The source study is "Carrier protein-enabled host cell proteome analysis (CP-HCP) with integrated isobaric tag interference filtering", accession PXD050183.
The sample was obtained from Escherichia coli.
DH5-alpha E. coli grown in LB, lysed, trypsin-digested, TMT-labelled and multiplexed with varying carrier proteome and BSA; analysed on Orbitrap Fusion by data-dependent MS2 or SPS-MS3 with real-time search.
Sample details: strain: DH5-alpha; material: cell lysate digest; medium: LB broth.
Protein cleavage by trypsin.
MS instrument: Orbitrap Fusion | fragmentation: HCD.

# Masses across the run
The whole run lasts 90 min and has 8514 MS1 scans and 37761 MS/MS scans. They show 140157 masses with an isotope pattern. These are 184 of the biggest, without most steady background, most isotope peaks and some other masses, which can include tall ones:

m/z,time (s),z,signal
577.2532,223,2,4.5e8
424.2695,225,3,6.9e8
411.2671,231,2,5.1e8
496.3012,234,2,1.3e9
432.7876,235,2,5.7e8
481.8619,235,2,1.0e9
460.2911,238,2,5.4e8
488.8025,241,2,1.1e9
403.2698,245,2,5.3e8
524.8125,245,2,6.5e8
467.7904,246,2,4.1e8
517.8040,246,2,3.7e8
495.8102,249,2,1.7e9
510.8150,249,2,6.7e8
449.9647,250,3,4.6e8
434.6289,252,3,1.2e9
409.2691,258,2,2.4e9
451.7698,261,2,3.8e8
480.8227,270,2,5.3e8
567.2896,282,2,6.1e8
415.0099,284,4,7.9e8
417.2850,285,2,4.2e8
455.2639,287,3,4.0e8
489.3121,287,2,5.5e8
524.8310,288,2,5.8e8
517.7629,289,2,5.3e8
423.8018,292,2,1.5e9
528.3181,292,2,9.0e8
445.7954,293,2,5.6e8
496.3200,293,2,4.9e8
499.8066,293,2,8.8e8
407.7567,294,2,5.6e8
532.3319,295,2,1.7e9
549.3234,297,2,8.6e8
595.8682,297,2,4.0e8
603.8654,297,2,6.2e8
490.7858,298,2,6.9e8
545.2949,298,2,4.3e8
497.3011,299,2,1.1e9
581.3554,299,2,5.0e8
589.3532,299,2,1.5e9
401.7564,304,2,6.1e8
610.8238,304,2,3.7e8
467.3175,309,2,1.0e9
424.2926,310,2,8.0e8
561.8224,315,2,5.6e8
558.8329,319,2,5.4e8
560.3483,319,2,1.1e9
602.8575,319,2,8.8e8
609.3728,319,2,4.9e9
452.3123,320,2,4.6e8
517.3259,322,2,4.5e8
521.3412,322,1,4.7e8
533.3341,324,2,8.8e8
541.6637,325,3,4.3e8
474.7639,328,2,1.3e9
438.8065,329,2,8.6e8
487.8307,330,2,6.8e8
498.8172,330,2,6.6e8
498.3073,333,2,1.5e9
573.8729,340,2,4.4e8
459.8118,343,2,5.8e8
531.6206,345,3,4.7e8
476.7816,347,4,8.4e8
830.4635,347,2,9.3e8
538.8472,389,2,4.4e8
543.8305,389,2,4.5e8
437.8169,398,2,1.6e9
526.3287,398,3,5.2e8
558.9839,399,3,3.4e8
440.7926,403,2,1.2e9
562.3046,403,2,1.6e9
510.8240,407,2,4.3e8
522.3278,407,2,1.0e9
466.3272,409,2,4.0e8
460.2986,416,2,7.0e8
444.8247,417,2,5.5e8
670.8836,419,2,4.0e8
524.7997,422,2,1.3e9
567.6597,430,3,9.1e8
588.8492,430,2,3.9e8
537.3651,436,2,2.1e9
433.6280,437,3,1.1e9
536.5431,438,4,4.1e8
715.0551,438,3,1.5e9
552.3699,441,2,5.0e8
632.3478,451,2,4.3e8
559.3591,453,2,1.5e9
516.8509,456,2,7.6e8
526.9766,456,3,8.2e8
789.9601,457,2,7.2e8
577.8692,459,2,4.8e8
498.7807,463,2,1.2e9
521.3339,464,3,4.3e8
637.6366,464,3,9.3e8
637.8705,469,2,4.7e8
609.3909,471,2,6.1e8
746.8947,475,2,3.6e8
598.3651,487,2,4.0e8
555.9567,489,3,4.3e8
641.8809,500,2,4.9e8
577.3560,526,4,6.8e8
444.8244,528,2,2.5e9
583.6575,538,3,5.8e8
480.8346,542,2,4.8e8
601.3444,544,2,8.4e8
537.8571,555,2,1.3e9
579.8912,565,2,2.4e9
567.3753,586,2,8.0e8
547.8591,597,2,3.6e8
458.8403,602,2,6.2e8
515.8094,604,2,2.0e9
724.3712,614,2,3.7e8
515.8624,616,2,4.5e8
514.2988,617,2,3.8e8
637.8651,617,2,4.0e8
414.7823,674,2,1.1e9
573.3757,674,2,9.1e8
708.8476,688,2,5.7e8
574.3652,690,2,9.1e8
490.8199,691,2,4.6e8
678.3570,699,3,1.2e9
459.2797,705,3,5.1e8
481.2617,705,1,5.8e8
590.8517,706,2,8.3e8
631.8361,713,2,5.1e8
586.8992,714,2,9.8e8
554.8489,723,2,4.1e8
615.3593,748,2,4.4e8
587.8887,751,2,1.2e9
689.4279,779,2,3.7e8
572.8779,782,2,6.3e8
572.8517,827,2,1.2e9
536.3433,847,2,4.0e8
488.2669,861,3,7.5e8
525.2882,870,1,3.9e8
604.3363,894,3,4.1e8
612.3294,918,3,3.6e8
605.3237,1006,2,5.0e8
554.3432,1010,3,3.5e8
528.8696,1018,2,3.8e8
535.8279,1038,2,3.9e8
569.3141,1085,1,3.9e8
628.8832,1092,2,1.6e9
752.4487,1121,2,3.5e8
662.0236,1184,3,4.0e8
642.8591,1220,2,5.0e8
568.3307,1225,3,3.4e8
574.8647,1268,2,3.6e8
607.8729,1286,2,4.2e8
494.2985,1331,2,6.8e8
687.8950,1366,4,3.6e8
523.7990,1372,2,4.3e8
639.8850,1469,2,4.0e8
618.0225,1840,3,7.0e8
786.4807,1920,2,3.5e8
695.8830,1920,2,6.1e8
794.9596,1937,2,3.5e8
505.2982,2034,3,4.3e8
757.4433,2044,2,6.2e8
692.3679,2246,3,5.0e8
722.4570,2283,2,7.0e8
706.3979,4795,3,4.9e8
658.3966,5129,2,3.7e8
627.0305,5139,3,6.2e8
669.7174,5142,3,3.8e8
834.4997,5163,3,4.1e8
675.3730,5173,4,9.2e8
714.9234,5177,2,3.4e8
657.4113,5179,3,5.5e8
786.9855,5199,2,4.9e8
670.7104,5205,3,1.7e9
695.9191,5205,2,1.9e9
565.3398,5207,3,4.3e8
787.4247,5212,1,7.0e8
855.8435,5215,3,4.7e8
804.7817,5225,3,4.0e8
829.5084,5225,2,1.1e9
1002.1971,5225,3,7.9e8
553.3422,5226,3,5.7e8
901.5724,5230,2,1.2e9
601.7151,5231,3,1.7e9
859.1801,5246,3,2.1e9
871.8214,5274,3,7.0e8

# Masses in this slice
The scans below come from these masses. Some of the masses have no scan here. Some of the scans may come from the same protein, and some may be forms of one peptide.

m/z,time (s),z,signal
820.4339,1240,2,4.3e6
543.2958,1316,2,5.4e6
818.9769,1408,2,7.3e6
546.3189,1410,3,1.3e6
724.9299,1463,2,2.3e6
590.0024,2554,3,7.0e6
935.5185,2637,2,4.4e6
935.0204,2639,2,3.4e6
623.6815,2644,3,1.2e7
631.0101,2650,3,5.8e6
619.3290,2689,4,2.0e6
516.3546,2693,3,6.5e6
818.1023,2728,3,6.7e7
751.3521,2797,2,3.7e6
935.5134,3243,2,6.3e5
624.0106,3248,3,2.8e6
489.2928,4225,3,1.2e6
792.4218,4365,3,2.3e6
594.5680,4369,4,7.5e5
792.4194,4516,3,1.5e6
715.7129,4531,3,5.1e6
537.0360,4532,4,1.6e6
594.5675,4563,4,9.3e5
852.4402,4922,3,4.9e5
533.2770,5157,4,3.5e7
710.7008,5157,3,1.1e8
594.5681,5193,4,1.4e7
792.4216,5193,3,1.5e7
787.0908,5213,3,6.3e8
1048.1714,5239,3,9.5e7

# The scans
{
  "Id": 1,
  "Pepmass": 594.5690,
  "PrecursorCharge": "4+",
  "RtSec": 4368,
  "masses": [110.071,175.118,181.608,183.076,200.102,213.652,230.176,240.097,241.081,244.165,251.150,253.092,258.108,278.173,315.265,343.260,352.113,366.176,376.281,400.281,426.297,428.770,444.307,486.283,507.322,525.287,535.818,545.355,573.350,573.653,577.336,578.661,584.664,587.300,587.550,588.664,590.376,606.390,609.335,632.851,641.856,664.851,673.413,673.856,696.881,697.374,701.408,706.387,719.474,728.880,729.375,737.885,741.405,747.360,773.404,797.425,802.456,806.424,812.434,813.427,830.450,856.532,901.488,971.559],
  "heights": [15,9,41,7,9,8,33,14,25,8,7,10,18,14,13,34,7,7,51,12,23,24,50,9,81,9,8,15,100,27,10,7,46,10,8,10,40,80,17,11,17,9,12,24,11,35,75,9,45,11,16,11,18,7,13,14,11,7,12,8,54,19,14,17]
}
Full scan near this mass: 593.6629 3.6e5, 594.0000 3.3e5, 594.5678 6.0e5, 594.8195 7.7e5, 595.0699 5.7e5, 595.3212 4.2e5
Identified fragments: 110.071 is imm. H; 200.102 is int. AQ; 240.097 is int. EQ-H2O; 251.150 is int. HL; 253.092 is int. DH; 258.108 is int. EQ; 315.265 is a1; 343.260 is b1; 366.176 is int. DHL; 376.281 is y1; 426.297 is b2-H2O; 428.770 is y5²⁺; 444.307 is b2; 486.283 is y6²⁺; 507.322 is y2; 535.818 is y7²⁺; 545.355 is a3; 573.350 is b3; 577.336 is y8-CH4SO²⁺; 606.390 is y3; 609.335 is y8²⁺; 641.856 is y9-CH4SO²⁺; 664.851 is y9-H2O²⁺; 673.413 is a4; 673.856 is y9²⁺; 701.408 is b4; 719.474 is y4; 728.880 is y10-H2O²⁺; 729.375 is y10-NH3²⁺; 737.885 is y10²⁺; 741.405 is y11-CH4SO²⁺; 773.404 is y11²⁺; 802.456 is a5; 812.434 is b5-H2O; 813.427 is b5-NH3; 830.450 is b5; 856.532 is y5; 901.488 is b6; 971.559 is y6
Sequence: [TMT6plex]-ITEQEAQEM[Oxidation]VDHLVMK[TMT6plex] 99%

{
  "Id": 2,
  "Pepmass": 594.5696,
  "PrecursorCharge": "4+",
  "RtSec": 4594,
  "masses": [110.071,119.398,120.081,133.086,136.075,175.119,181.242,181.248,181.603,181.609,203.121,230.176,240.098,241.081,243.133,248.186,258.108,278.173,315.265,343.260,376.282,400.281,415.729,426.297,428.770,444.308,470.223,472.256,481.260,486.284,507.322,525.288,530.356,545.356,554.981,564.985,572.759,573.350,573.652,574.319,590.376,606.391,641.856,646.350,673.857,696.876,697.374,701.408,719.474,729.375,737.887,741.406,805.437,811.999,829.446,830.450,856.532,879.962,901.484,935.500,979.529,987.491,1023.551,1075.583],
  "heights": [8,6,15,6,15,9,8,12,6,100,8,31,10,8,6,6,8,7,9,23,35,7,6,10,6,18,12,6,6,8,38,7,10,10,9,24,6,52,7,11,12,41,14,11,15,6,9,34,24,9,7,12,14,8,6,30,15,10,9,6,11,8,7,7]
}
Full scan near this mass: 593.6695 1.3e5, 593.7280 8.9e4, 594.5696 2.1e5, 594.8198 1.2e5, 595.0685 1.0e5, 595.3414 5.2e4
Same precursor as scan 1, but 4 min later. Shared peaks include that scan's y2, y3, y4, y5, y5²⁺, y6²⁺, y9²⁺ and y10²⁺.
Identified fragments: 110.071 is imm. H; 240.098 is int. EQ-H2O; 258.108 is int. EQ; 315.265 is a1; 343.260 is b1; 376.282 is y1; 426.297 is b2-H2O; 428.770 is y5²⁺; 444.308 is b2; 481.260 is int. HLVM; 486.284 is y6²⁺; 507.322 is y2; 545.356 is a3; 573.350 is b3; 606.391 is y3; 641.856 is y9-CH4SO²⁺; 673.857 is y9²⁺; 701.408 is b4; 719.474 is y4; 729.375 is y10-NH3²⁺; 737.887 is y10²⁺; 830.450 is b5; 856.532 is y5; 901.484 is b6
Sequence: [TMT6plex]-ITEQEAQEM[Oxidation]VDHLVMK[TMT6plex] 99%

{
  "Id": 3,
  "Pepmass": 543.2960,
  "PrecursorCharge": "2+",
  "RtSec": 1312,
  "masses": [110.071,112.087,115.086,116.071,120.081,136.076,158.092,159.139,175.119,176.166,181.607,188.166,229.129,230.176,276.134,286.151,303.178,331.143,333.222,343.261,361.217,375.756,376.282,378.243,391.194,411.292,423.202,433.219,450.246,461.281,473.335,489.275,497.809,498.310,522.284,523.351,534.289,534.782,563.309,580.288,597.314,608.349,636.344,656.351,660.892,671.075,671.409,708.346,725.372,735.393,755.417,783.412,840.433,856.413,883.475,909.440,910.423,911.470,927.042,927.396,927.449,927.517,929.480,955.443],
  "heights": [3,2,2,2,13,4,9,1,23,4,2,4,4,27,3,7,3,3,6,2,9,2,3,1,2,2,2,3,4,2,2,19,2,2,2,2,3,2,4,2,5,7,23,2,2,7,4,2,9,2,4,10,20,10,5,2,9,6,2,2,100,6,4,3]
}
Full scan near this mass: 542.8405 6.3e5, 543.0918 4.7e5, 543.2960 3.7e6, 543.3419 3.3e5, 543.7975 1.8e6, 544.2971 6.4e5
Identified fragments: 112.087 is imm. R-NH3; 120.081 is imm. F; 158.092 is y1-NH3; 175.119 is y1; 229.129 is y2-NH3; 276.134 is int. QF; 286.151 is y3-NH3; 303.178 is y3; 333.222 is a1; 361.217 is b1; 423.202 is int. QFF; 433.219 is y4-NH3; 450.246 is y4; 461.281 is a2; 489.275 is b2; 534.289 is prec-H2O²⁺; 534.782 is prec-NH3²⁺; 580.288 is y5-NH3; 597.314 is y5; 608.349 is a3; 636.344 is b3; 708.346 is y6-NH3; 725.372 is y6; 755.417 is a4; 783.412 is b4; 840.433 is b5; 883.475 is a6; 911.470 is b6
Sequence: [TMT6plex]-MQFFGAR 99%

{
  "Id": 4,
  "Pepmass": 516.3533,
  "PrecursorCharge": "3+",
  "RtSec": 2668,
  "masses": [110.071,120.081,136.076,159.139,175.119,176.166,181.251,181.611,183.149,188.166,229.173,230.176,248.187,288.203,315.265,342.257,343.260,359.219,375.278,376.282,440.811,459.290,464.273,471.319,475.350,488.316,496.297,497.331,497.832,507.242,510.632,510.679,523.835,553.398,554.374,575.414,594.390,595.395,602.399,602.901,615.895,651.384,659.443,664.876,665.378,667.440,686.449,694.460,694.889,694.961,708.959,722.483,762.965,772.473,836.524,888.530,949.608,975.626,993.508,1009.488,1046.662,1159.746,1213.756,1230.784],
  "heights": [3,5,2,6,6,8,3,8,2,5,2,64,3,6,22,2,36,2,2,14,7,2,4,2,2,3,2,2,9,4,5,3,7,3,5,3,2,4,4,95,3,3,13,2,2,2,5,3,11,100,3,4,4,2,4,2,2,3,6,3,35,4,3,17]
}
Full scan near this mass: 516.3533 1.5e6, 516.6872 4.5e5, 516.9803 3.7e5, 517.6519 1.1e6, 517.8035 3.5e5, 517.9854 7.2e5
Identified fragments: 120.081 is imm. F; 315.265 is a1; 343.260 is b1; 376.282 is y1; 440.811 is y3²⁺; 497.832 is y4²⁺; 510.679 is prec-NH3³⁺; 553.398 is b3; 554.374 is y5²⁺; 594.390 is y6-NH3²⁺; 602.901 is y6²⁺; 667.440 is b4
Sequence: [TMT6plex]-LPLNFK[TMT6plex]K[TMT6plex] 99%

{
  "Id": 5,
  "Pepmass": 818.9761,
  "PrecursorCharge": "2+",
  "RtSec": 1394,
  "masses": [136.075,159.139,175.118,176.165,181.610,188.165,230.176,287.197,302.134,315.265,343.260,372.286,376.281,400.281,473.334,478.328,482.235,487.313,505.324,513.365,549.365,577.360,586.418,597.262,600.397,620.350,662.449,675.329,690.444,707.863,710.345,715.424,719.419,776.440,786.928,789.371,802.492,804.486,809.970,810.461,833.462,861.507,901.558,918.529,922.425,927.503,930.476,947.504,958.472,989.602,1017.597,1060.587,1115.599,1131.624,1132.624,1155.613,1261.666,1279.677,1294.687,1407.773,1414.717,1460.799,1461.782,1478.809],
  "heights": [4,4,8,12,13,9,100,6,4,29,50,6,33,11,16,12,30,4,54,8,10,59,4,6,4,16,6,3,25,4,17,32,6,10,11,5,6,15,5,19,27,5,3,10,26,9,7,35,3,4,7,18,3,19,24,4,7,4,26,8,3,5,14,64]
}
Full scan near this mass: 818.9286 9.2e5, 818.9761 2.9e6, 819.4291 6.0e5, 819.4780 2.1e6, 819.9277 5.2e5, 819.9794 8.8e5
Identified fragments: 136.075 is imm. Y; 315.265 is a1; 343.260 is b1; 376.281 is y1; 478.328 is a2; 487.313 is y2-H2O; 505.324 is y2; 549.365 is a3; 577.360 is b3; 620.350 is y3; 662.449 is a4; 690.444 is b4; 719.419 is y4; 776.440 is y5; 804.486 is b5; 809.970 is prec-H2O²⁺; 810.461 is prec-NH3²⁺; 833.462 is y6; 861.507 is b6; 918.529 is b7; 930.476 is y7-NH3; 947.504 is y7; 989.602 is a8; 1017.597 is b8; 1060.587 is y8; 1115.599 is b9-NH3; 1131.624 is y9; 1132.624 is b9; 1261.666 is b10; 1294.687 is y10
Sequence: [TMT6plex]-LYAINGGVDEK[TMT6plex] 99%

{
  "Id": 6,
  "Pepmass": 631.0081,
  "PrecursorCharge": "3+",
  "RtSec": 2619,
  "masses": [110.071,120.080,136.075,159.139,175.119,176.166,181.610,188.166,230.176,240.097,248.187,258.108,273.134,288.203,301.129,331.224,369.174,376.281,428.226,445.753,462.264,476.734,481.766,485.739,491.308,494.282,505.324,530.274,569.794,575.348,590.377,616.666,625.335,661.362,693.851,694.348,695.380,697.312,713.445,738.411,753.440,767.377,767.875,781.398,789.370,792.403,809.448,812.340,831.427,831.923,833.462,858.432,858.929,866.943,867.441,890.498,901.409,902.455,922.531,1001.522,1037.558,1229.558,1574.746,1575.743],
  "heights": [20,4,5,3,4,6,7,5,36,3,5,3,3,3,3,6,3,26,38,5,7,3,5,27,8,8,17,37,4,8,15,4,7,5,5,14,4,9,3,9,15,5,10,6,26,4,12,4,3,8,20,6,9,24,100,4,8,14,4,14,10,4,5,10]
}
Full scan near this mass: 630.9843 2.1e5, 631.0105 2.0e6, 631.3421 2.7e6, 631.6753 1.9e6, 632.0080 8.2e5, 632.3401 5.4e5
Identified fragments: 136.075 is imm. Y; 331.224 is b1; 376.281 is y1; 428.226 is y6²⁺; 462.264 is b2; 476.734 is y7-NH3²⁺; 505.324 is y2; 575.348 is b3; 625.335 is prec-NH3³⁺; 738.411 is b4; 781.398 is y5-NH3; 809.448 is b5; 922.531 is b6
Sequence: [TMT6plex]-TMLYAINGGVDEK[TMT6plex], carrying a sodium ion in place of a proton (+21.982 Da) at an undetermined site 90%

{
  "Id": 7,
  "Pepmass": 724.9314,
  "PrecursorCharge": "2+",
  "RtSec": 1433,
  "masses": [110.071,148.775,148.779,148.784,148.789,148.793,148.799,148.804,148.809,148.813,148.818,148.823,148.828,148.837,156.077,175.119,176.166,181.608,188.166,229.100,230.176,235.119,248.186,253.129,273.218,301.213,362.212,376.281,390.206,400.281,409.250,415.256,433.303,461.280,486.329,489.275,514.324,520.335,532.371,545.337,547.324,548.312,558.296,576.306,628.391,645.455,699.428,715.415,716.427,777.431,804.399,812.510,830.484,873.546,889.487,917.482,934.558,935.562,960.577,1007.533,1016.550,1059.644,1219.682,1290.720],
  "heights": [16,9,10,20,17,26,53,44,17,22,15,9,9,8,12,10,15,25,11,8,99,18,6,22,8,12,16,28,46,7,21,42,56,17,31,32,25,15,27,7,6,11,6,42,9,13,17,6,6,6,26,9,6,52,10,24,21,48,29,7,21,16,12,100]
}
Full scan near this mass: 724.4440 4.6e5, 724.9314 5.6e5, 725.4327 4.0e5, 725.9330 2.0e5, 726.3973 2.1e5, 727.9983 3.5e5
Identified fragments: 362.212 is a1; 376.281 is y1; 390.206 is b1; 433.303 is y2; 461.280 is a2; 489.275 is b2; 532.371 is y3; 548.312 is a3; 558.296 is b3-H2O; 576.306 is b3; 645.455 is y4; 716.427 is prec-NH3²⁺; 804.399 is b5; 873.546 is y6; 889.487 is a6; 917.482 is b6; 960.577 is y7; 1016.550 is b7; 1059.644 is y8
Sequence: [TMT6plex]-C[Carbamidomethyl]VSPMIVGK[TMT6plex] 99%

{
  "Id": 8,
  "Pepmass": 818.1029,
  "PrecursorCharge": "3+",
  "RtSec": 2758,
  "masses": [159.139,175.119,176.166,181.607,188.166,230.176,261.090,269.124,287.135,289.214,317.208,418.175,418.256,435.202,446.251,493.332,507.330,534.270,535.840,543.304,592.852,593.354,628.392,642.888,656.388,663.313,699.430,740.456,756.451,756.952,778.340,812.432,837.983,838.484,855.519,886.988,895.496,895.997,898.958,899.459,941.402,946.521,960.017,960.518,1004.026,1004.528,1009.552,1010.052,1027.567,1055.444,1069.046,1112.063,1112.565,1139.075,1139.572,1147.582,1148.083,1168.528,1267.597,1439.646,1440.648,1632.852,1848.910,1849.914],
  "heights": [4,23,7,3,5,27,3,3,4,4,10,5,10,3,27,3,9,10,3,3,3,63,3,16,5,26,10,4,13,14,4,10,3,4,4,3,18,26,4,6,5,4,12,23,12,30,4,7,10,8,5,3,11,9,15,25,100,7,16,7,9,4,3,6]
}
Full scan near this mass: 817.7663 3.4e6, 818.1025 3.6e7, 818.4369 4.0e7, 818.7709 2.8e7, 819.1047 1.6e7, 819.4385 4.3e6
Identified fragments: 175.119 is y1; 261.090 is int. ME; 287.135 is y2-NH3; 289.214 is a1; 317.208 is b1; 418.175 is y3-NH3; 418.256 is a2; 435.202 is y3; 446.251 is b2; 507.330 is b5²⁺; 534.270 is y4; 535.840 is b6²⁺; 543.304 is b3; 593.354 is b7²⁺; 628.392 is a4; 642.888 is b8²⁺; 656.388 is b4; 663.313 is y5; 699.430 is b9²⁺; 740.456 is int. PIK[TMT6plex]GD; 756.451 is b10²⁺; 756.952 is b10²⁺ iso1; 778.340 is y6; 812.432 is prec-NH3³⁺; 837.983 is b11²⁺; 838.484 is b11²⁺ iso1; 886.988 is b12-NH3²⁺; 895.496 is b12²⁺; 895.997 is b12²⁺ iso1; 898.958 is y13²⁺; 899.459 is y13²⁺ iso1; 941.402 is y7; 960.017 is b13²⁺; 960.518 is b13²⁺ iso1; 1004.026 is y15²⁺; 1009.552 is b14²⁺; 1010.052 is b14²⁺ iso1; 1055.444 is y8; 1139.572 is b16²⁺; 1168.528 is y9; 1267.597 is y10; 1439.646 is y12; 1440.648 is y12 iso1
Sequence: [TMT6plex]-SEPIK[TMT6plex]GDVLNYDEVMER 99%

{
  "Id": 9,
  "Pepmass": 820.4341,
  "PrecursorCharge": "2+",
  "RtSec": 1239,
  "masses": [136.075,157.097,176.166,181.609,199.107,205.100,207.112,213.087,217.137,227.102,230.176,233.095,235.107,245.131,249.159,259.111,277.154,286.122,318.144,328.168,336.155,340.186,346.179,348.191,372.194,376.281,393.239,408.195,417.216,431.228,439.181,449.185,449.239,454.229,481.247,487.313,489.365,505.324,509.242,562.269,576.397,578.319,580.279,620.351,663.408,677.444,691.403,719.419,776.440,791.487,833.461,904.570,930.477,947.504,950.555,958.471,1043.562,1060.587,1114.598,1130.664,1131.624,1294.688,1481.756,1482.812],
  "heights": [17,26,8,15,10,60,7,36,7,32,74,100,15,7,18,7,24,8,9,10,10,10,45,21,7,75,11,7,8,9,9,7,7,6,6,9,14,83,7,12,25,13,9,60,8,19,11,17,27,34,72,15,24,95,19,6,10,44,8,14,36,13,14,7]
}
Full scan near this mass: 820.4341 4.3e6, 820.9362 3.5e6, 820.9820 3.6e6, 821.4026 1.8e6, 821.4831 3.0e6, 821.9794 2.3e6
Relative to scan 5, this peptide measures about 2.92 Da heavier. The peaks in common include scan 5's y3, y4, y5, y6, y7, y8, y9 and y10. Moved by the same mass: scan 5's b1 to 346.179 (b3 here), b3 to 580.279 (b5 here).
Identified fragments: 136.075 is imm. Y; 157.097 is int. GV; 205.100 is a2; 207.112 is int. YA-CO; 217.137 is int. ML-CO; 233.095 is b2; 235.107 is int. YA; 245.131 is int. ML; 249.159 is int. LY-CO; 277.154 is int. LY; 328.168 is b3-H2O; 346.179 is b3; 348.191 is int. LYA; 376.281 is y1; 408.195 is int. MLY; 481.247 is a4; 487.313 is y2-H2O; 505.324 is y2; 509.242 is b4; 562.269 is b5-H2O; 580.279 is b5; 620.351 is y3; 719.419 is y4; 776.440 is y5; 833.461 is y6; 930.477 is y7-NH3; 947.504 is y7; 1043.562 is y8-NH3; 1060.587 is y8; 1114.598 is y9-NH3; 1131.624 is y9; 1294.688 is y10
Sequence: TMLYAINGGVDEK[TMT6plex] 99%

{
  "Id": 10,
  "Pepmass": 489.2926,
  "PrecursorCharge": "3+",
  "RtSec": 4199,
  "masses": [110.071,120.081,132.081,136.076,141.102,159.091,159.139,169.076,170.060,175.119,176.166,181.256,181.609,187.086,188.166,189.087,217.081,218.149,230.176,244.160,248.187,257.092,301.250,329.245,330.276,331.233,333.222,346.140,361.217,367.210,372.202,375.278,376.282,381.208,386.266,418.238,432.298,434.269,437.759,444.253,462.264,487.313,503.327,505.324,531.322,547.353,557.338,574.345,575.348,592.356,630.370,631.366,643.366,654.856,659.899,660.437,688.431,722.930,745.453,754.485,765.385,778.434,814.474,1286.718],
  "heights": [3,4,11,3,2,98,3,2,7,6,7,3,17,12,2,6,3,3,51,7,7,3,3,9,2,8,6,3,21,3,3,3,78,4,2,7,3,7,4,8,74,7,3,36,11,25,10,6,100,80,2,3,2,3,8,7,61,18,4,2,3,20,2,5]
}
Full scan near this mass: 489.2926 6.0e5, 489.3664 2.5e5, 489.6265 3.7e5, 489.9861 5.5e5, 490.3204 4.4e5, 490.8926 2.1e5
Identified fragments: 159.091 is imm. W; 244.160 is y2-H2O²⁺; 333.222 is a1; 361.217 is b1; 376.282 is y1; 381.208 is y4-NH3²⁺; 434.269 is a2; 437.759 is y5-NH3²⁺; 444.253 is b2-H2O; 462.264 is b2; 487.313 is y2-H2O; 505.324 is y2; 547.353 is a3; 557.338 is b3-H2O; 574.345 is y3-H2O; 575.348 is b3; 592.356 is y3; 660.437 is a4; 688.431 is b4; 778.434 is y4
Sequence: [TMT6plex]-MTILWSEK[TMT6plex] 99%

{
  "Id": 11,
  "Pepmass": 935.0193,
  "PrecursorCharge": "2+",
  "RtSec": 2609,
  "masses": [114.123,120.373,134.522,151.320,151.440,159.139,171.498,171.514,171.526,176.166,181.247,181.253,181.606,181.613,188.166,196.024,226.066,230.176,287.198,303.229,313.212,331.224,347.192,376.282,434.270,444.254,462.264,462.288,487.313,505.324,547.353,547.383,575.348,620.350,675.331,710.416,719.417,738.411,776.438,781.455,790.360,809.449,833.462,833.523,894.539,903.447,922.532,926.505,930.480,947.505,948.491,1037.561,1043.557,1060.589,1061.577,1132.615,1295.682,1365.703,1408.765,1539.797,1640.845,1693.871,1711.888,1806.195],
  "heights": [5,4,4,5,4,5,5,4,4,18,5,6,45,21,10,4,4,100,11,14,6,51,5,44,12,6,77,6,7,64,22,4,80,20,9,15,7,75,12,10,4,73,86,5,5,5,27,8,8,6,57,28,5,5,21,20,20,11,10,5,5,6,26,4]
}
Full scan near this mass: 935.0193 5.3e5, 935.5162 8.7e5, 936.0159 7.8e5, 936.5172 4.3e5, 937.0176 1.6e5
Compared with scan 9, this peptide measures about 229.17 Da heavier. Shared peaks include that scan's y1, y2, y3, y4, y5, y6, y7 and y8. Shifted by that mass: that scan's b2 to 462.264, b3 to 575.348, b4 to 738.411, b5 to 809.449.
Identified fragments: 303.229 is a1; 331.224 is b1; 376.282 is y1; 434.270 is a2; 444.254 is b2-H2O; 462.264 is b2; 487.313 is y2-H2O; 505.324 is y2; 547.353 is a3; 575.348 is b3; 620.350 is y3; 710.416 is a4; 719.417 is y4; 738.411 is b4; 776.438 is y5; 781.455 is a5; 809.449 is b5; 833.462 is y6; 894.539 is a6; 922.532 is b6; 926.505 is prec-NH3²⁺; 930.480 is y7-NH3; 947.505 is y7; 1043.557 is y8-NH3; 1060.589 is y8; 1132.615 is b9-H2O
Sequence: [TMT6plex]-TMLYAINGGVDEK[TMT6plex] 99%

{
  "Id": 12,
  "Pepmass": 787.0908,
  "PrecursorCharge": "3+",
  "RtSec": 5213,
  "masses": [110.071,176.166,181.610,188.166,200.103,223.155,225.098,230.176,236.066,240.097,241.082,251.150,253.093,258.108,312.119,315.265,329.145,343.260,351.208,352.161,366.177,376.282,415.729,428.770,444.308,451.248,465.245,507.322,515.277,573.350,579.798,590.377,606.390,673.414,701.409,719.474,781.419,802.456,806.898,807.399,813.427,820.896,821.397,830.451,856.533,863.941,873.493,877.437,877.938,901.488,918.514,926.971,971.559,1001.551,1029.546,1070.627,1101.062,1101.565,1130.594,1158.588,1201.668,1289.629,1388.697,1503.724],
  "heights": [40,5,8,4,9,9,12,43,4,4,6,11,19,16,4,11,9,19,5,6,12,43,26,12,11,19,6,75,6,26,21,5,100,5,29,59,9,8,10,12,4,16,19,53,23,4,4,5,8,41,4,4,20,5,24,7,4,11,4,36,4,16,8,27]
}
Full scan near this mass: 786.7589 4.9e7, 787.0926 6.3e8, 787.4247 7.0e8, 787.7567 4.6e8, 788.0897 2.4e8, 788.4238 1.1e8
Relative to scan 1, the neutral mass is about 16.00 Da lighter. The peaks in common include that scan's b6, y1, y2, y3, y4, y5, y5²⁺ and y6.
Identified fragments: 110.071 is imm. H; 200.103 is int. AQ; 223.155 is int. HL-CO; 225.098 is int. DH-CO; 240.097 is int. EQ-H2O; 251.150 is int. HL; 253.093 is int. DH; 258.108 is int. EQ; 315.265 is a1; 329.145 is int. QEA; 343.260 is b1; 352.161 is int. VDH; 366.177 is int. DHL; 376.282 is y1; 428.770 is y5²⁺; 444.308 is b2; 465.245 is int. VDHL; 507.322 is y2; 573.350 is b3; 606.390 is y3; 673.414 is a4; 701.409 is b4; 719.474 is y4; 781.419 is prec-NH3³⁺; 802.456 is a5; 813.427 is b5-NH3; 820.896 is b12²⁺; 821.397 is b12²⁺ iso1; 830.451 is b5; 856.533 is y5; 873.493 is a6; 877.437 is b13²⁺; 877.938 is b13²⁺ iso1; 901.488 is b6; 926.971 is b14²⁺; 971.559 is y6; 1001.551 is a7; 1029.546 is b7; 1070.627 is y7; 1130.594 is a8; 1158.588 is b8; 1201.668 is y8; 1289.629 is b9; 1388.697 is b10; 1503.724 is b11
Sequence: [TMT6plex]-ITEQEAQEMVDHLVMK[TMT6plex] 99%

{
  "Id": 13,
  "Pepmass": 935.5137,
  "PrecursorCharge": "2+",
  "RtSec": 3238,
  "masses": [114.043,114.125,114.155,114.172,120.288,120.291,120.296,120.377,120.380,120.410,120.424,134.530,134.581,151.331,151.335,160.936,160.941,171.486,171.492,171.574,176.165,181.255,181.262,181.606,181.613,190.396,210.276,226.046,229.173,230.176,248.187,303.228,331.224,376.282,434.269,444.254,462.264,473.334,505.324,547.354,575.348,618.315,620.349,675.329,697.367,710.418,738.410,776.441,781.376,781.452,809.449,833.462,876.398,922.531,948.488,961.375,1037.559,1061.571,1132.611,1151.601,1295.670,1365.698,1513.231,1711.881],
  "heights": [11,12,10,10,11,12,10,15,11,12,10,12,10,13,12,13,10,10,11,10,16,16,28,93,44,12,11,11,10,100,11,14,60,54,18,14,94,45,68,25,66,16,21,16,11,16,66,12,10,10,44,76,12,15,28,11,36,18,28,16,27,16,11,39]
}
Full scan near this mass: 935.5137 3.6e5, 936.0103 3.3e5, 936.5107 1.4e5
Against scan 11, this peptide measures about 0.99 Da heavier. Recurring here: that scan's b4, b5, b6, y1, y2, y3, y5 and y6. Moved by the same mass: scan 11's y7 to 948.488, y8 to 1061.571.
Identified fragments: 303.228 is a1; 331.224 is b1; 376.282 is y1; 434.269 is a2; 444.254 is b2-H2O; 462.264 is b2; 505.324 is y2; 547.354 is a3; 575.348 is b3; 620.349 is y3; 710.418 is a4; 738.410 is b4; 776.441 is y5; 781.452 is a5; 809.449 is b5; 833.462 is y6; 922.531 is b6; 948.488 is y7; 1037.559 is b7; 1061.571 is y8; 1132.611 is y9; 1151.601 is b9; 1295.670 is y10; 1365.698 is b11
Sequence: [TMT6plex]-TMLYAIN[Deamidated]GGVDEK[TMT6plex] 99%

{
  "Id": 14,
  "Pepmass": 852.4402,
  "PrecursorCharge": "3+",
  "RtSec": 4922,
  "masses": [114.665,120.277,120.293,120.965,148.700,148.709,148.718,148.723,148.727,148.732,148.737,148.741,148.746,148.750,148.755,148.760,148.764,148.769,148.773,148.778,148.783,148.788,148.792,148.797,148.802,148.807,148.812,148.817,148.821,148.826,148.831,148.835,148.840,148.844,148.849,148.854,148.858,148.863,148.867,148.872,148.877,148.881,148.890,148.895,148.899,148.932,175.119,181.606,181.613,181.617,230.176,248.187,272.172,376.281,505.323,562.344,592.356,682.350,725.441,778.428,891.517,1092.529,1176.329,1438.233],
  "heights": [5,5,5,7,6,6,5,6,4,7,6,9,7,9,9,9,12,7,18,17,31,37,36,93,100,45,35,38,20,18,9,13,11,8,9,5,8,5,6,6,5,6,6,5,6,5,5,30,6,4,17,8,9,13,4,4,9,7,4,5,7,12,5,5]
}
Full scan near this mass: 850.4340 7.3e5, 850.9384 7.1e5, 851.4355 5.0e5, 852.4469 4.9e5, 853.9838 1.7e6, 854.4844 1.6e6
Compared with scan 10, the neutral mass is about 1089.44 Da heavier. Recurring here: scan 10's y1, y2, y3 and y4.
Identified fragments: 376.281 is y1; 505.323 is y2; 592.356 is y3; 682.350 is b4; 778.428 is y4; 891.517 is y5; 1092.529 is b8
Sequence: [TMT6plex]-YTMGPSPEPNM[Oxidation]TILWSEK[TMT6plex] 80%; another sequence or form 20%

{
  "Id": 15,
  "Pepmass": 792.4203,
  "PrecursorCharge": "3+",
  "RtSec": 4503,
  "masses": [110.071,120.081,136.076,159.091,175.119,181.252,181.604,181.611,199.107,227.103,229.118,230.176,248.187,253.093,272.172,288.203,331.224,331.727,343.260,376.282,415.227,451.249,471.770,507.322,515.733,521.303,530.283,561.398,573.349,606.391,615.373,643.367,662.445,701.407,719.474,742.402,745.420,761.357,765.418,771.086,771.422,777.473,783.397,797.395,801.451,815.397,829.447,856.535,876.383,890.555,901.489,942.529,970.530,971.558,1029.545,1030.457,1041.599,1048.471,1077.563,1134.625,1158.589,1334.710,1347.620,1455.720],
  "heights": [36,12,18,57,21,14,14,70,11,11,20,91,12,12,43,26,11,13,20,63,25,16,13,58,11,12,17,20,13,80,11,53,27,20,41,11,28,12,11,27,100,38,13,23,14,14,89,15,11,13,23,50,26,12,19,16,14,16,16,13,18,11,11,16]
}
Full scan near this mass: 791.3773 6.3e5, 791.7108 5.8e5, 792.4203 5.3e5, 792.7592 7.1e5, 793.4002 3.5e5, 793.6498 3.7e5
The same neutral mass as scan 1, in a different charge state, but 2 min later. Recurring here: scan 1's b4, b6, y1, y2, y3, y4, y5 and y6.
Identified fragments: 110.071 is imm. H; 343.260 is b1; 376.282 is y1; 507.322 is y2; 573.349 is b3; 606.391 is y3; 701.407 is b4; 719.474 is y4; 771.086 is prec-CH4SO³⁺; 856.535 is y5; 901.489 is b6; 971.558 is y6; 1029.545 is b7; 1158.589 is b8; 1455.720 is b11-CH4SO
Sequence: [TMT6plex]-ITEQEAQEM[Oxidation]VDHLVMK[TMT6plex] 99%

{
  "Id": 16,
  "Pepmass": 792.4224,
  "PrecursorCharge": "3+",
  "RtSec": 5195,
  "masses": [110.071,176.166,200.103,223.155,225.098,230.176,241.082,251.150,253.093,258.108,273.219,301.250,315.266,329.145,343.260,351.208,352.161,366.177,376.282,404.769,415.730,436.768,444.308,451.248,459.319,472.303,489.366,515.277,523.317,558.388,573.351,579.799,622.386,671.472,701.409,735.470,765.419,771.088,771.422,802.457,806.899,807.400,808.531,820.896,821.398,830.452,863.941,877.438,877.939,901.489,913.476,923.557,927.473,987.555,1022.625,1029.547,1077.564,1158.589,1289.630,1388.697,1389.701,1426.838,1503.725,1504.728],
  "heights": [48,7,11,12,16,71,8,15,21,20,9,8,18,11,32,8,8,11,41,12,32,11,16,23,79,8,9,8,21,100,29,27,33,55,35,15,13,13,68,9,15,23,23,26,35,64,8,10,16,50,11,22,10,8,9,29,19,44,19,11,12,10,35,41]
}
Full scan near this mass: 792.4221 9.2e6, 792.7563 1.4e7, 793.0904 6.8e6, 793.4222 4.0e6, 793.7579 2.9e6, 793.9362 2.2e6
Same neutral mass as scan 1, in a different charge state, but 14 min later. A modification may sit on another residue here, which would move the fragments between the two sites. Recurring here: scan 1's b1, b2, b3, b4, b5, b6 and y1.
Identified fragments: 110.071 is imm. H; 315.266 is a1; 329.145 is int. QEA; 343.260 is b1; 352.161 is int. VDH; 366.177 is int. DHL; 376.282 is y1; 404.769 is y5-CH4SO²⁺; 436.768 is y5²⁺; 444.308 is b2; 459.319 is y2-CH4SO; 523.317 is y2; 558.388 is y3-CH4SO; 573.351 is b3; 622.386 is y3; 671.472 is y4-CH4SO; 701.409 is b4; 735.470 is y4; 771.088 is prec-CH4SO³⁺; 802.457 is a5; 808.531 is y5-CH4SO; 820.896 is b12²⁺; 821.398 is b12²⁺ iso1; 830.452 is b5; 877.438 is b13²⁺; 877.939 is b13²⁺ iso1; 901.489 is b6; 923.557 is y6-CH4SO; 987.555 is y6; 1022.625 is y7-CH4SO; 1029.547 is b7; 1158.589 is b8; 1289.630 is b9; 1388.697 is b10; 1389.701 is b10 iso1; 1503.725 is b11; 1504.728 is b11 iso1
Sequence: [TMT6plex]-ITEQEAQEMVDHLVM[Oxidation]K[TMT6plex] 99%

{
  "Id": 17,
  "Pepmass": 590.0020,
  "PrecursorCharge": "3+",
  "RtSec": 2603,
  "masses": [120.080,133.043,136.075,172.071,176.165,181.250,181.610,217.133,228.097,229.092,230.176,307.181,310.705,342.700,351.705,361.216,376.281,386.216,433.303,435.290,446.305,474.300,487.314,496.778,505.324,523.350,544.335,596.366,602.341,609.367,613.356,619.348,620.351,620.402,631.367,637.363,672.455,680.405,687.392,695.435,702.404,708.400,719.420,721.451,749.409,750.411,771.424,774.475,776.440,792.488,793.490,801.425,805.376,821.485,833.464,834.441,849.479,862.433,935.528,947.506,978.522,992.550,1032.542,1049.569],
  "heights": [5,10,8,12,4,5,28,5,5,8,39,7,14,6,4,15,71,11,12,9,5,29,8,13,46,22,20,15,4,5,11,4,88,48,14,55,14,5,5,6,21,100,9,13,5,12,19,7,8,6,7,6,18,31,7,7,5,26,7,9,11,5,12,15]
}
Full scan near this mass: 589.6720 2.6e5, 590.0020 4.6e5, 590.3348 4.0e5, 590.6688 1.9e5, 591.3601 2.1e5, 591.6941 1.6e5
Relative to scan 11, the neutral mass is about 101.04 Da lighter. Recurring here: that scan's y1, y2, y3, y4, y5, y6 and y7. Moved by the same mass: that scan's b2 to 361.216 (b1 here), b3 to 474.300 (b2 here), b4 to 637.363 (b3 here), b5 to 708.400 (b4 here), b6 to 821.485 (b5 here).
Identified fragments: 136.075 is imm. Y; 172.071 is int. NG; 351.705 is y4-NH3²⁺; 361.216 is b1; 376.281 is y1; 446.305 is a2; 474.300 is b2; 487.314 is y2-H2O; 505.324 is y2; 602.341 is y3-H2O; 609.367 is a3; 619.348 is b3-H2O; 620.351 is y3; 637.363 is b3; 680.405 is a4; 708.400 is b4; 719.420 is y4; 776.440 is y5; 793.490 is a5; 821.485 is b5; 833.464 is y6; 935.528 is b6; 947.506 is y7; 992.550 is b7; 1032.542 is b8-NH3; 1049.569 is b8
Sequence: [TMT6plex]-MLYAINGGVDEK[TMT6plex] 99%

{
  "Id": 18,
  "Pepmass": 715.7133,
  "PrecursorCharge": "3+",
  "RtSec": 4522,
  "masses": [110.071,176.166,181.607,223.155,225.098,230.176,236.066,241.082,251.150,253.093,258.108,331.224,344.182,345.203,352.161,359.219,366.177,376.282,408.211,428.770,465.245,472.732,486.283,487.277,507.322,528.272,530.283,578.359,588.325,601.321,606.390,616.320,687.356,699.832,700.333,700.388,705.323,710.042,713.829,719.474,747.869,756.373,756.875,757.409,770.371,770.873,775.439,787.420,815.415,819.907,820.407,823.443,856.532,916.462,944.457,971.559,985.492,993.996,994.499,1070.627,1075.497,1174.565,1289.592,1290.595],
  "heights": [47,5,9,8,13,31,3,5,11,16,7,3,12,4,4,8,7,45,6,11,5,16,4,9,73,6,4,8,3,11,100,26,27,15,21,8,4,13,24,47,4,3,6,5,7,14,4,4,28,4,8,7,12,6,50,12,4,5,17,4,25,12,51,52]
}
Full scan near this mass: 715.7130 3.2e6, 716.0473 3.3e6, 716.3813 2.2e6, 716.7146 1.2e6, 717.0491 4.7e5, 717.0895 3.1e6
Compared with scan 12, this peptide measures about 214.13 Da lighter. Recurring here: that scan's y1, y2, y3, y4, y5, y5²⁺, y6 and y7. Moved by the same mass: that scan's b3 to 359.219 (b1 here), b4 to 487.277 (b2 here), b5 to 616.320 (b3 here), b6 to 687.356 (b4 here), b7 to 815.415 (b5 here).
Identified fragments: 110.071 is imm. H; 223.155 is int. HL-CO; 225.098 is int. DH-CO; 251.150 is int. HL; 253.093 is int. DH; 258.108 is int. QE; 331.224 is a1; 352.161 is int. VDH; 359.219 is b1; 366.177 is int. DHL; 376.282 is y1; 428.770 is y5²⁺; 465.245 is int. VDHL; 486.283 is y6²⁺; 487.277 is b2; 507.322 is y2; 588.325 is a3; 606.390 is y3; 616.320 is b3; 687.356 is b4; 705.323 is b10-NH3²⁺; 710.042 is prec-NH3³⁺; 713.829 is b10²⁺; 719.474 is y4; 770.371 is b11²⁺; 787.420 is a5; 815.415 is b5; 819.907 is b12²⁺; 856.532 is y5; 916.462 is a6; 944.457 is b6; 971.559 is y6; 1070.627 is y7; 1075.497 is b7; 1174.565 is b8; 1289.592 is b9; 1290.595 is b9 iso1
Sequence: [TMT6plex]-EQEAQEMVDHLVMK[TMT6plex] 99%

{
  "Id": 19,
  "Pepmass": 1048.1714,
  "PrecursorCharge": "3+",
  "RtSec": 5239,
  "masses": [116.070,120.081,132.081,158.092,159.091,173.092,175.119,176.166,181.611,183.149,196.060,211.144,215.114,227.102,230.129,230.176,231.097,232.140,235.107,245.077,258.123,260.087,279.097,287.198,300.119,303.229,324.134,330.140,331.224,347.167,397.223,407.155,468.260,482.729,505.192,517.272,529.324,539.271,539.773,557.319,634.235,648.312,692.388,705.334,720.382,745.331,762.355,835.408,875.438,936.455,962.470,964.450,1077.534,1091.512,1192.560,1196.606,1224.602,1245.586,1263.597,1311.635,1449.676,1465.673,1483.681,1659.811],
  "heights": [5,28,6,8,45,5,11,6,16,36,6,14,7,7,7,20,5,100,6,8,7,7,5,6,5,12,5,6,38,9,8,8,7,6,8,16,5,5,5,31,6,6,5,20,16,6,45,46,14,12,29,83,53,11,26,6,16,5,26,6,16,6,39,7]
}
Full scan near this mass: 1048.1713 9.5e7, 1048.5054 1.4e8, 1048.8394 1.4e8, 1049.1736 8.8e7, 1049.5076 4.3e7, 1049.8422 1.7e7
Identified fragments: 120.081 is imm. F; 158.092 is y1-NH3; 159.091 is imm. W; 173.092 is int. AT; 175.119 is y1; 183.149 is int. PI-CO; 211.144 is int. PI; 215.114 is y2-NH3; 227.102 is int. PE; 230.129 is int. WA-CO; 231.097 is int. TE; 232.140 is y2; 235.107 is int. FS; 245.077 is int. DE; 258.123 is int. WA; 260.087 is int. SGD; 279.097 is int. YD; 330.140 is y3-NH3; 347.167 is y3; 397.223 is int. PIW; 407.155 is int. FSGD; 468.260 is int. PIWA; 505.192 is int. PEYD; 517.272 is y5; 634.235 is int. PEYDE; 648.312 is y6; 705.334 is y7; 720.382 is b4; 745.331 is y8-NH3; 762.355 is y8; 835.408 is b5; 875.438 is y9; 936.455 is a6; 962.470 is y10; 964.450 is b6; 1077.534 is b7; 1091.512 is y11; 1192.560 is y12; 1196.606 is a8; 1224.602 is b8; 1245.586 is y13-H2O; 1263.597 is y13; 1311.635 is b9; 1449.676 is y14; 1465.673 is b11-H2O; 1483.681 is b11; 1659.811 is y16
Sequence: [TMT6plex]-TPEYDELFSGDPIWATESIGGMGLDGR 99%

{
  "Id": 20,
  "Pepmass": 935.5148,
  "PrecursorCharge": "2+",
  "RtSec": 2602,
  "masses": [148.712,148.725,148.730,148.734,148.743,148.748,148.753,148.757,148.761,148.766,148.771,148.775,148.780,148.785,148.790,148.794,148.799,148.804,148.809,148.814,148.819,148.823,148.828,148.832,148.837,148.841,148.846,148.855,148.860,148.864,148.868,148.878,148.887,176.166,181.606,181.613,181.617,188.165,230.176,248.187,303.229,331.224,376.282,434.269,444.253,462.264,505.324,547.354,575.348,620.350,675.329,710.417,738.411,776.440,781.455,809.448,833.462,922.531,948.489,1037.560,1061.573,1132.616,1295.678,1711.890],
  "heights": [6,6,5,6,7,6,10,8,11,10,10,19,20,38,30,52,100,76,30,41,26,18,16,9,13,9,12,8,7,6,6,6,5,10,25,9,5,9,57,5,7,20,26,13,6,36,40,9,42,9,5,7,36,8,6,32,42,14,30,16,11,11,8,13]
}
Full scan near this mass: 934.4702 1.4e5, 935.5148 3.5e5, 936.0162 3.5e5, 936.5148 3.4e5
Same precursor as scan 13, but 11 min earlier. Shared peaks include that scan's y2, y3, y5, y6, y7, y8, y9 and y10.
Identified fragments: 303.229 is a1; 331.224 is b1; 376.282 is y1; 434.269 is a2; 444.253 is b2-H2O; 462.264 is b2; 505.324 is y2; 547.354 is a3; 575.348 is b3; 620.350 is y3; 710.417 is a4; 738.411 is b4; 776.440 is y5; 781.455 is a5; 809.448 is b5; 833.462 is y6; 922.531 is b6; 948.489 is y7; 1037.560 is b7; 1061.573 is y8; 1132.616 is y9; 1295.678 is y10
Sequence: [TMT6plex]-TMLYAIN[Deamidated]GGVDEK[TMT6plex] 99%

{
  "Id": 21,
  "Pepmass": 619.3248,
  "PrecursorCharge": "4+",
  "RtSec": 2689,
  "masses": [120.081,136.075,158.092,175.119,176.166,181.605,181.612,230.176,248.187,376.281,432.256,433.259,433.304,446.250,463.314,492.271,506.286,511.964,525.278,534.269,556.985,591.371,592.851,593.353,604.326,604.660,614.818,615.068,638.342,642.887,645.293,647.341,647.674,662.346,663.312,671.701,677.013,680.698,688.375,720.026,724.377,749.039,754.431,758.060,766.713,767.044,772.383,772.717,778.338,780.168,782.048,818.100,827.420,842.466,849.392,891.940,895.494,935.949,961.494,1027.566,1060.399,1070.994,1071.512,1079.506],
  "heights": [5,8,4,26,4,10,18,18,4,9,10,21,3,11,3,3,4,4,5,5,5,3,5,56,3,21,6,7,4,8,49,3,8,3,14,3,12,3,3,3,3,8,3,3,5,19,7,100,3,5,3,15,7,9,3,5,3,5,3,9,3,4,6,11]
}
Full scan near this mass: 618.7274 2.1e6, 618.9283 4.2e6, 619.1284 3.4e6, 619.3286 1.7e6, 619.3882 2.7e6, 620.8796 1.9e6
Identified fragments: 136.075 is imm. Y; 158.092 is y1-NH3; 175.119 is y1; 534.269 is y4; 593.353 is b7²⁺; 614.818 is prec-H2O⁴⁺; 615.068 is prec-NH3⁴⁺; 642.887 is b8²⁺; 645.293 is y10²⁺; 663.312 is y5; 677.013 is y15³⁺; 720.026 is y16³⁺; 1060.399 is y8-NH3
Sequence: [TMT6plex]-SEPIK[TMT6plex]GDVLNYDEVMER plus a sodium ion in place of a proton (+21.982 Da), site not determined 40%; another sequence or form 60%

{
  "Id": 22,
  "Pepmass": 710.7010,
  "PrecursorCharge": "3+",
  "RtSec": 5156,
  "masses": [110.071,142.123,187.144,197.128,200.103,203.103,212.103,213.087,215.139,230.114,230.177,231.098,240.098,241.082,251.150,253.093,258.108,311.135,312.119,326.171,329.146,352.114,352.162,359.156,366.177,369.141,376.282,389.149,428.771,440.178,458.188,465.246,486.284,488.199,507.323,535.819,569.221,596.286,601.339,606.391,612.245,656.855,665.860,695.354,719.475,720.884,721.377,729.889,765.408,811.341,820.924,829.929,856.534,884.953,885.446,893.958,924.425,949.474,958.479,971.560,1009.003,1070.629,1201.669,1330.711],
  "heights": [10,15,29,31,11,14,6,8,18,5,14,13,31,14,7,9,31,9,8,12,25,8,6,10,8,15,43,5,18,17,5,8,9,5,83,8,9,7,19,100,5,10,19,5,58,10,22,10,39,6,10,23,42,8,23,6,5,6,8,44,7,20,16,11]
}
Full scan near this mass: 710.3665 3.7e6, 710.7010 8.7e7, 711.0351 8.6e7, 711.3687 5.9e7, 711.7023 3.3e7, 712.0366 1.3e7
Compared with scan 12, this peptide measures about 229.17 Da lighter. Recurring here: scan 12's y2, y3, y4, y5, y5²⁺, y6, y7 and y8. Moved by the same mass: scan 12's b2 to 215.139.
Identified fragments: 110.071 is imm. H; 187.144 is a2; 197.128 is b2-H2O; 200.103 is int. AQ; 203.103 is int. TE-CO; 213.087 is int. TE-H2O; 215.139 is b2; 230.114 is int. EQ-CO; 231.098 is int. TE; 240.098 is int. EQ-H2O; 251.150 is int. HL; 253.093 is int. DH; 258.108 is int. EQ; 311.135 is int. QEA-H2O; 326.171 is b3-H2O; 329.146 is int. QEA; 352.162 is int. VDH; 359.156 is int. TEQ; 366.177 is int. DHL; 376.282 is y1; 389.149 is int. QEM; 428.771 is y5²⁺; 458.188 is int. EQEA; 465.246 is int. VDHL; 486.284 is y6²⁺; 488.199 is int. TEQE; 507.323 is y2; 535.819 is y7²⁺; 601.339 is y8²⁺; 606.391 is y3; 656.855 is y9-H2O²⁺; 665.860 is y9²⁺; 719.475 is y4; 720.884 is y10-H2O²⁺; 721.377 is y10-NH3²⁺; 729.889 is y10²⁺; 765.408 is y11²⁺; 820.924 is y12-H2O²⁺; 829.929 is y12²⁺; 856.534 is y5; 884.953 is y13-H2O²⁺; 885.446 is y13-NH3²⁺; 893.958 is y13²⁺; 949.474 is y14-H2O²⁺; 958.479 is y14²⁺; 971.560 is y6; 1009.003 is y15²⁺; 1070.629 is y7; 1201.669 is y8; 1330.711 is y9
Sequence: ITEQEAQEMVDHLVMK[TMT6plex] 99%

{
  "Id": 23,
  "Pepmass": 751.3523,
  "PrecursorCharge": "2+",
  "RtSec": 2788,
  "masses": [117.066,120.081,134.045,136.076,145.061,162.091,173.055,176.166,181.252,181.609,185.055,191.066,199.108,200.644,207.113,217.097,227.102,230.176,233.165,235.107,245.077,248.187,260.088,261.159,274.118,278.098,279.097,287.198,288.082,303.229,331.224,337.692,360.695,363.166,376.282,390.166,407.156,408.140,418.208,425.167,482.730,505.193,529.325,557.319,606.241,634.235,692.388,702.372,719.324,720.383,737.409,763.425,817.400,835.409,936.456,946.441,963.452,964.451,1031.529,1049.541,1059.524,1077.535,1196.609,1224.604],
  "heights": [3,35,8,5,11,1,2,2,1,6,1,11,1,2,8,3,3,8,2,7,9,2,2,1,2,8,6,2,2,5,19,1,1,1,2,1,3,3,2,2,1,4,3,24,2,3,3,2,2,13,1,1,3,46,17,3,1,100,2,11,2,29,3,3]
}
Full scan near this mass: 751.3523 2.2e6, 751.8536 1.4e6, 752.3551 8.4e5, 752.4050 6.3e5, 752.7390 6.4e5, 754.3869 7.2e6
Against scan 19, the neutral mass is about 1640.80 Da lighter. The peaks in common include scan 19's b4, b5, b6, b7 and b8.
Identified fragments: 117.066 is int. SG-CO; 120.081 is imm. F; 134.045 is y1; 136.076 is imm. Y; 145.061 is int. SG; 173.055 is y2-H2O; 191.066 is y2; 199.108 is int. PE-CO; 207.113 is int. FS-CO; 217.097 is int. FS-H2O; 227.102 is int. PE; 233.165 is int. LF-CO; 235.107 is int. FS; 245.077 is int. DE; 260.088 is y3-H2O; 261.159 is int. LF; 278.098 is y3; 279.097 is int. YD; 331.224 is b1; 390.166 is int. PEY; 407.156 is y4-H2O; 408.140 is int. EYD; 425.167 is y4; 505.193 is int. PEYD; 529.325 is a3; 557.319 is b3; 634.235 is int. PEYDE; 692.388 is a4; 702.372 is b4-H2O; 720.383 is b4; 817.400 is b5-H2O; 835.409 is b5; 936.456 is a6; 946.441 is b6-H2O; 964.451 is b6; 1049.541 is a7; 1059.524 is b7-H2O; 1077.535 is b7; 1196.609 is a8; 1224.604 is b8
Sequence: [TMT6plex]-TPEYDELFSGD 99%

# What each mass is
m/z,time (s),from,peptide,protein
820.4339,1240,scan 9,TMLYAINGGVDEK[TMT6plex],pflB
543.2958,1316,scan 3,[TMT6plex]-MQFFGAR,pflB (or a close relative)
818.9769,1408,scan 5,[TMT6plex]-LYAINGGVDEK[TMT6plex],pflB (or a close relative)
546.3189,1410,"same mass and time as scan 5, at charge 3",[TMT6plex]-LYAINGGVDEK[TMT6plex],pflB (or a close relative)
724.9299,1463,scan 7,[TMT6plex]-C[Carbamidomethyl]VSPMIVGK[TMT6plex],pflB
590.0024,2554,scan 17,[TMT6plex]-MLYAINGGVDEK[TMT6plex],pflB
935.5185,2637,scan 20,[TMT6plex]-TMLYAIN[Deamidated]GGVDEK[TMT6plex],pflB
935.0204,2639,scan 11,[TMT6plex]-TMLYAINGGVDEK[TMT6plex],pflB
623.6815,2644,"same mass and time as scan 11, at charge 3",[TMT6plex]-TMLYAINGGVDEK[TMT6plex],pflB
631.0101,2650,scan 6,[TMT6plex]-TMLYAINGGVDEK[TMT6plex] with a sodium ion in place of a proton (+21.982 Da); the site is not settled,pflB
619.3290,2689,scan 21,"[TMT6plex]-SEPIK[TMT6plex]GDVLNYDEVMER and a sodium ion in place of a proton (+21.982 Da), position not fixed by the fragments (only a guess)","pflB, if the peptide is right"
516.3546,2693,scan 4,[TMT6plex]-LPLNFK[TMT6plex]K[TMT6plex],pflB
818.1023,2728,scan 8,[TMT6plex]-SEPIK[TMT6plex]GDVLNYDEVMER,pflB
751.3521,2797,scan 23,[TMT6plex]-TPEYDELFSGD,pflB
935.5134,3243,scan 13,[TMT6plex]-TMLYAIN[Deamidated]GGVDEK[TMT6plex],pflB
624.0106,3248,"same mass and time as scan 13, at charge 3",[TMT6plex]-TMLYAIN[Deamidated]GGVDEK[TMT6plex],pflB
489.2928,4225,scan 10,[TMT6plex]-MTILWSEK[TMT6plex],pflB
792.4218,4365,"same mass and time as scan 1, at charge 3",[TMT6plex]-ITEQEAQEM[Oxidation]VDHLVMK[TMT6plex],pflB
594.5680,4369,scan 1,[TMT6plex]-ITEQEAQEM[Oxidation]VDHLVMK[TMT6plex],pflB
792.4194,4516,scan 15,[TMT6plex]-ITEQEAQEM[Oxidation]VDHLVMK[TMT6plex],pflB
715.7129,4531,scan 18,[TMT6plex]-EQEAQEMVDHLVMK[TMT6plex],pflB
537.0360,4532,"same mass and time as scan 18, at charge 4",[TMT6plex]-EQEAQEMVDHLVMK[TMT6plex],pflB
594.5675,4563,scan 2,[TMT6plex]-ITEQEAQEM[Oxidation]VDHLVMK[TMT6plex],pflB
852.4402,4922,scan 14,[TMT6plex]-YTMGPSPEPNM[Oxidation]TILWSEK[TMT6plex] (uncertain),"pflB, if the peptide is right"
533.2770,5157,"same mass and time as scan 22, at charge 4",ITEQEAQEMVDHLVMK[TMT6plex],pflB
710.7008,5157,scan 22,ITEQEAQEMVDHLVMK[TMT6plex],pflB
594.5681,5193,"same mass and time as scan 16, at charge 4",[TMT6plex]-ITEQEAQEMVDHLVM[Oxidation]K[TMT6plex],pflB
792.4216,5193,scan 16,[TMT6plex]-ITEQEAQEMVDHLVM[Oxidation]K[TMT6plex],pflB
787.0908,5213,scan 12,[TMT6plex]-ITEQEAQEMVDHLVMK[TMT6plex],pflB
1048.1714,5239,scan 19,[TMT6plex]-TPEYDELFSGDPIWATESIGGMGLDGR,pflB

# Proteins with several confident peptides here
- Scans 1, 2, 3, 4, 5, 6, 7, 8, 9, 10, 11, 12, 13, 15, 16, 17, 18, 19, 20, 22 and 23: 12 peptides of Formate acetyltransferase 1 (pflB, P09373). These scans cover residues 297-312, 321-347, 372-386, 420-428, 430-436, 442-454 and 463-479 of its 760 residues. 2 of the peptides could also come from a close relative. Scans 14 and 21 may belong here too.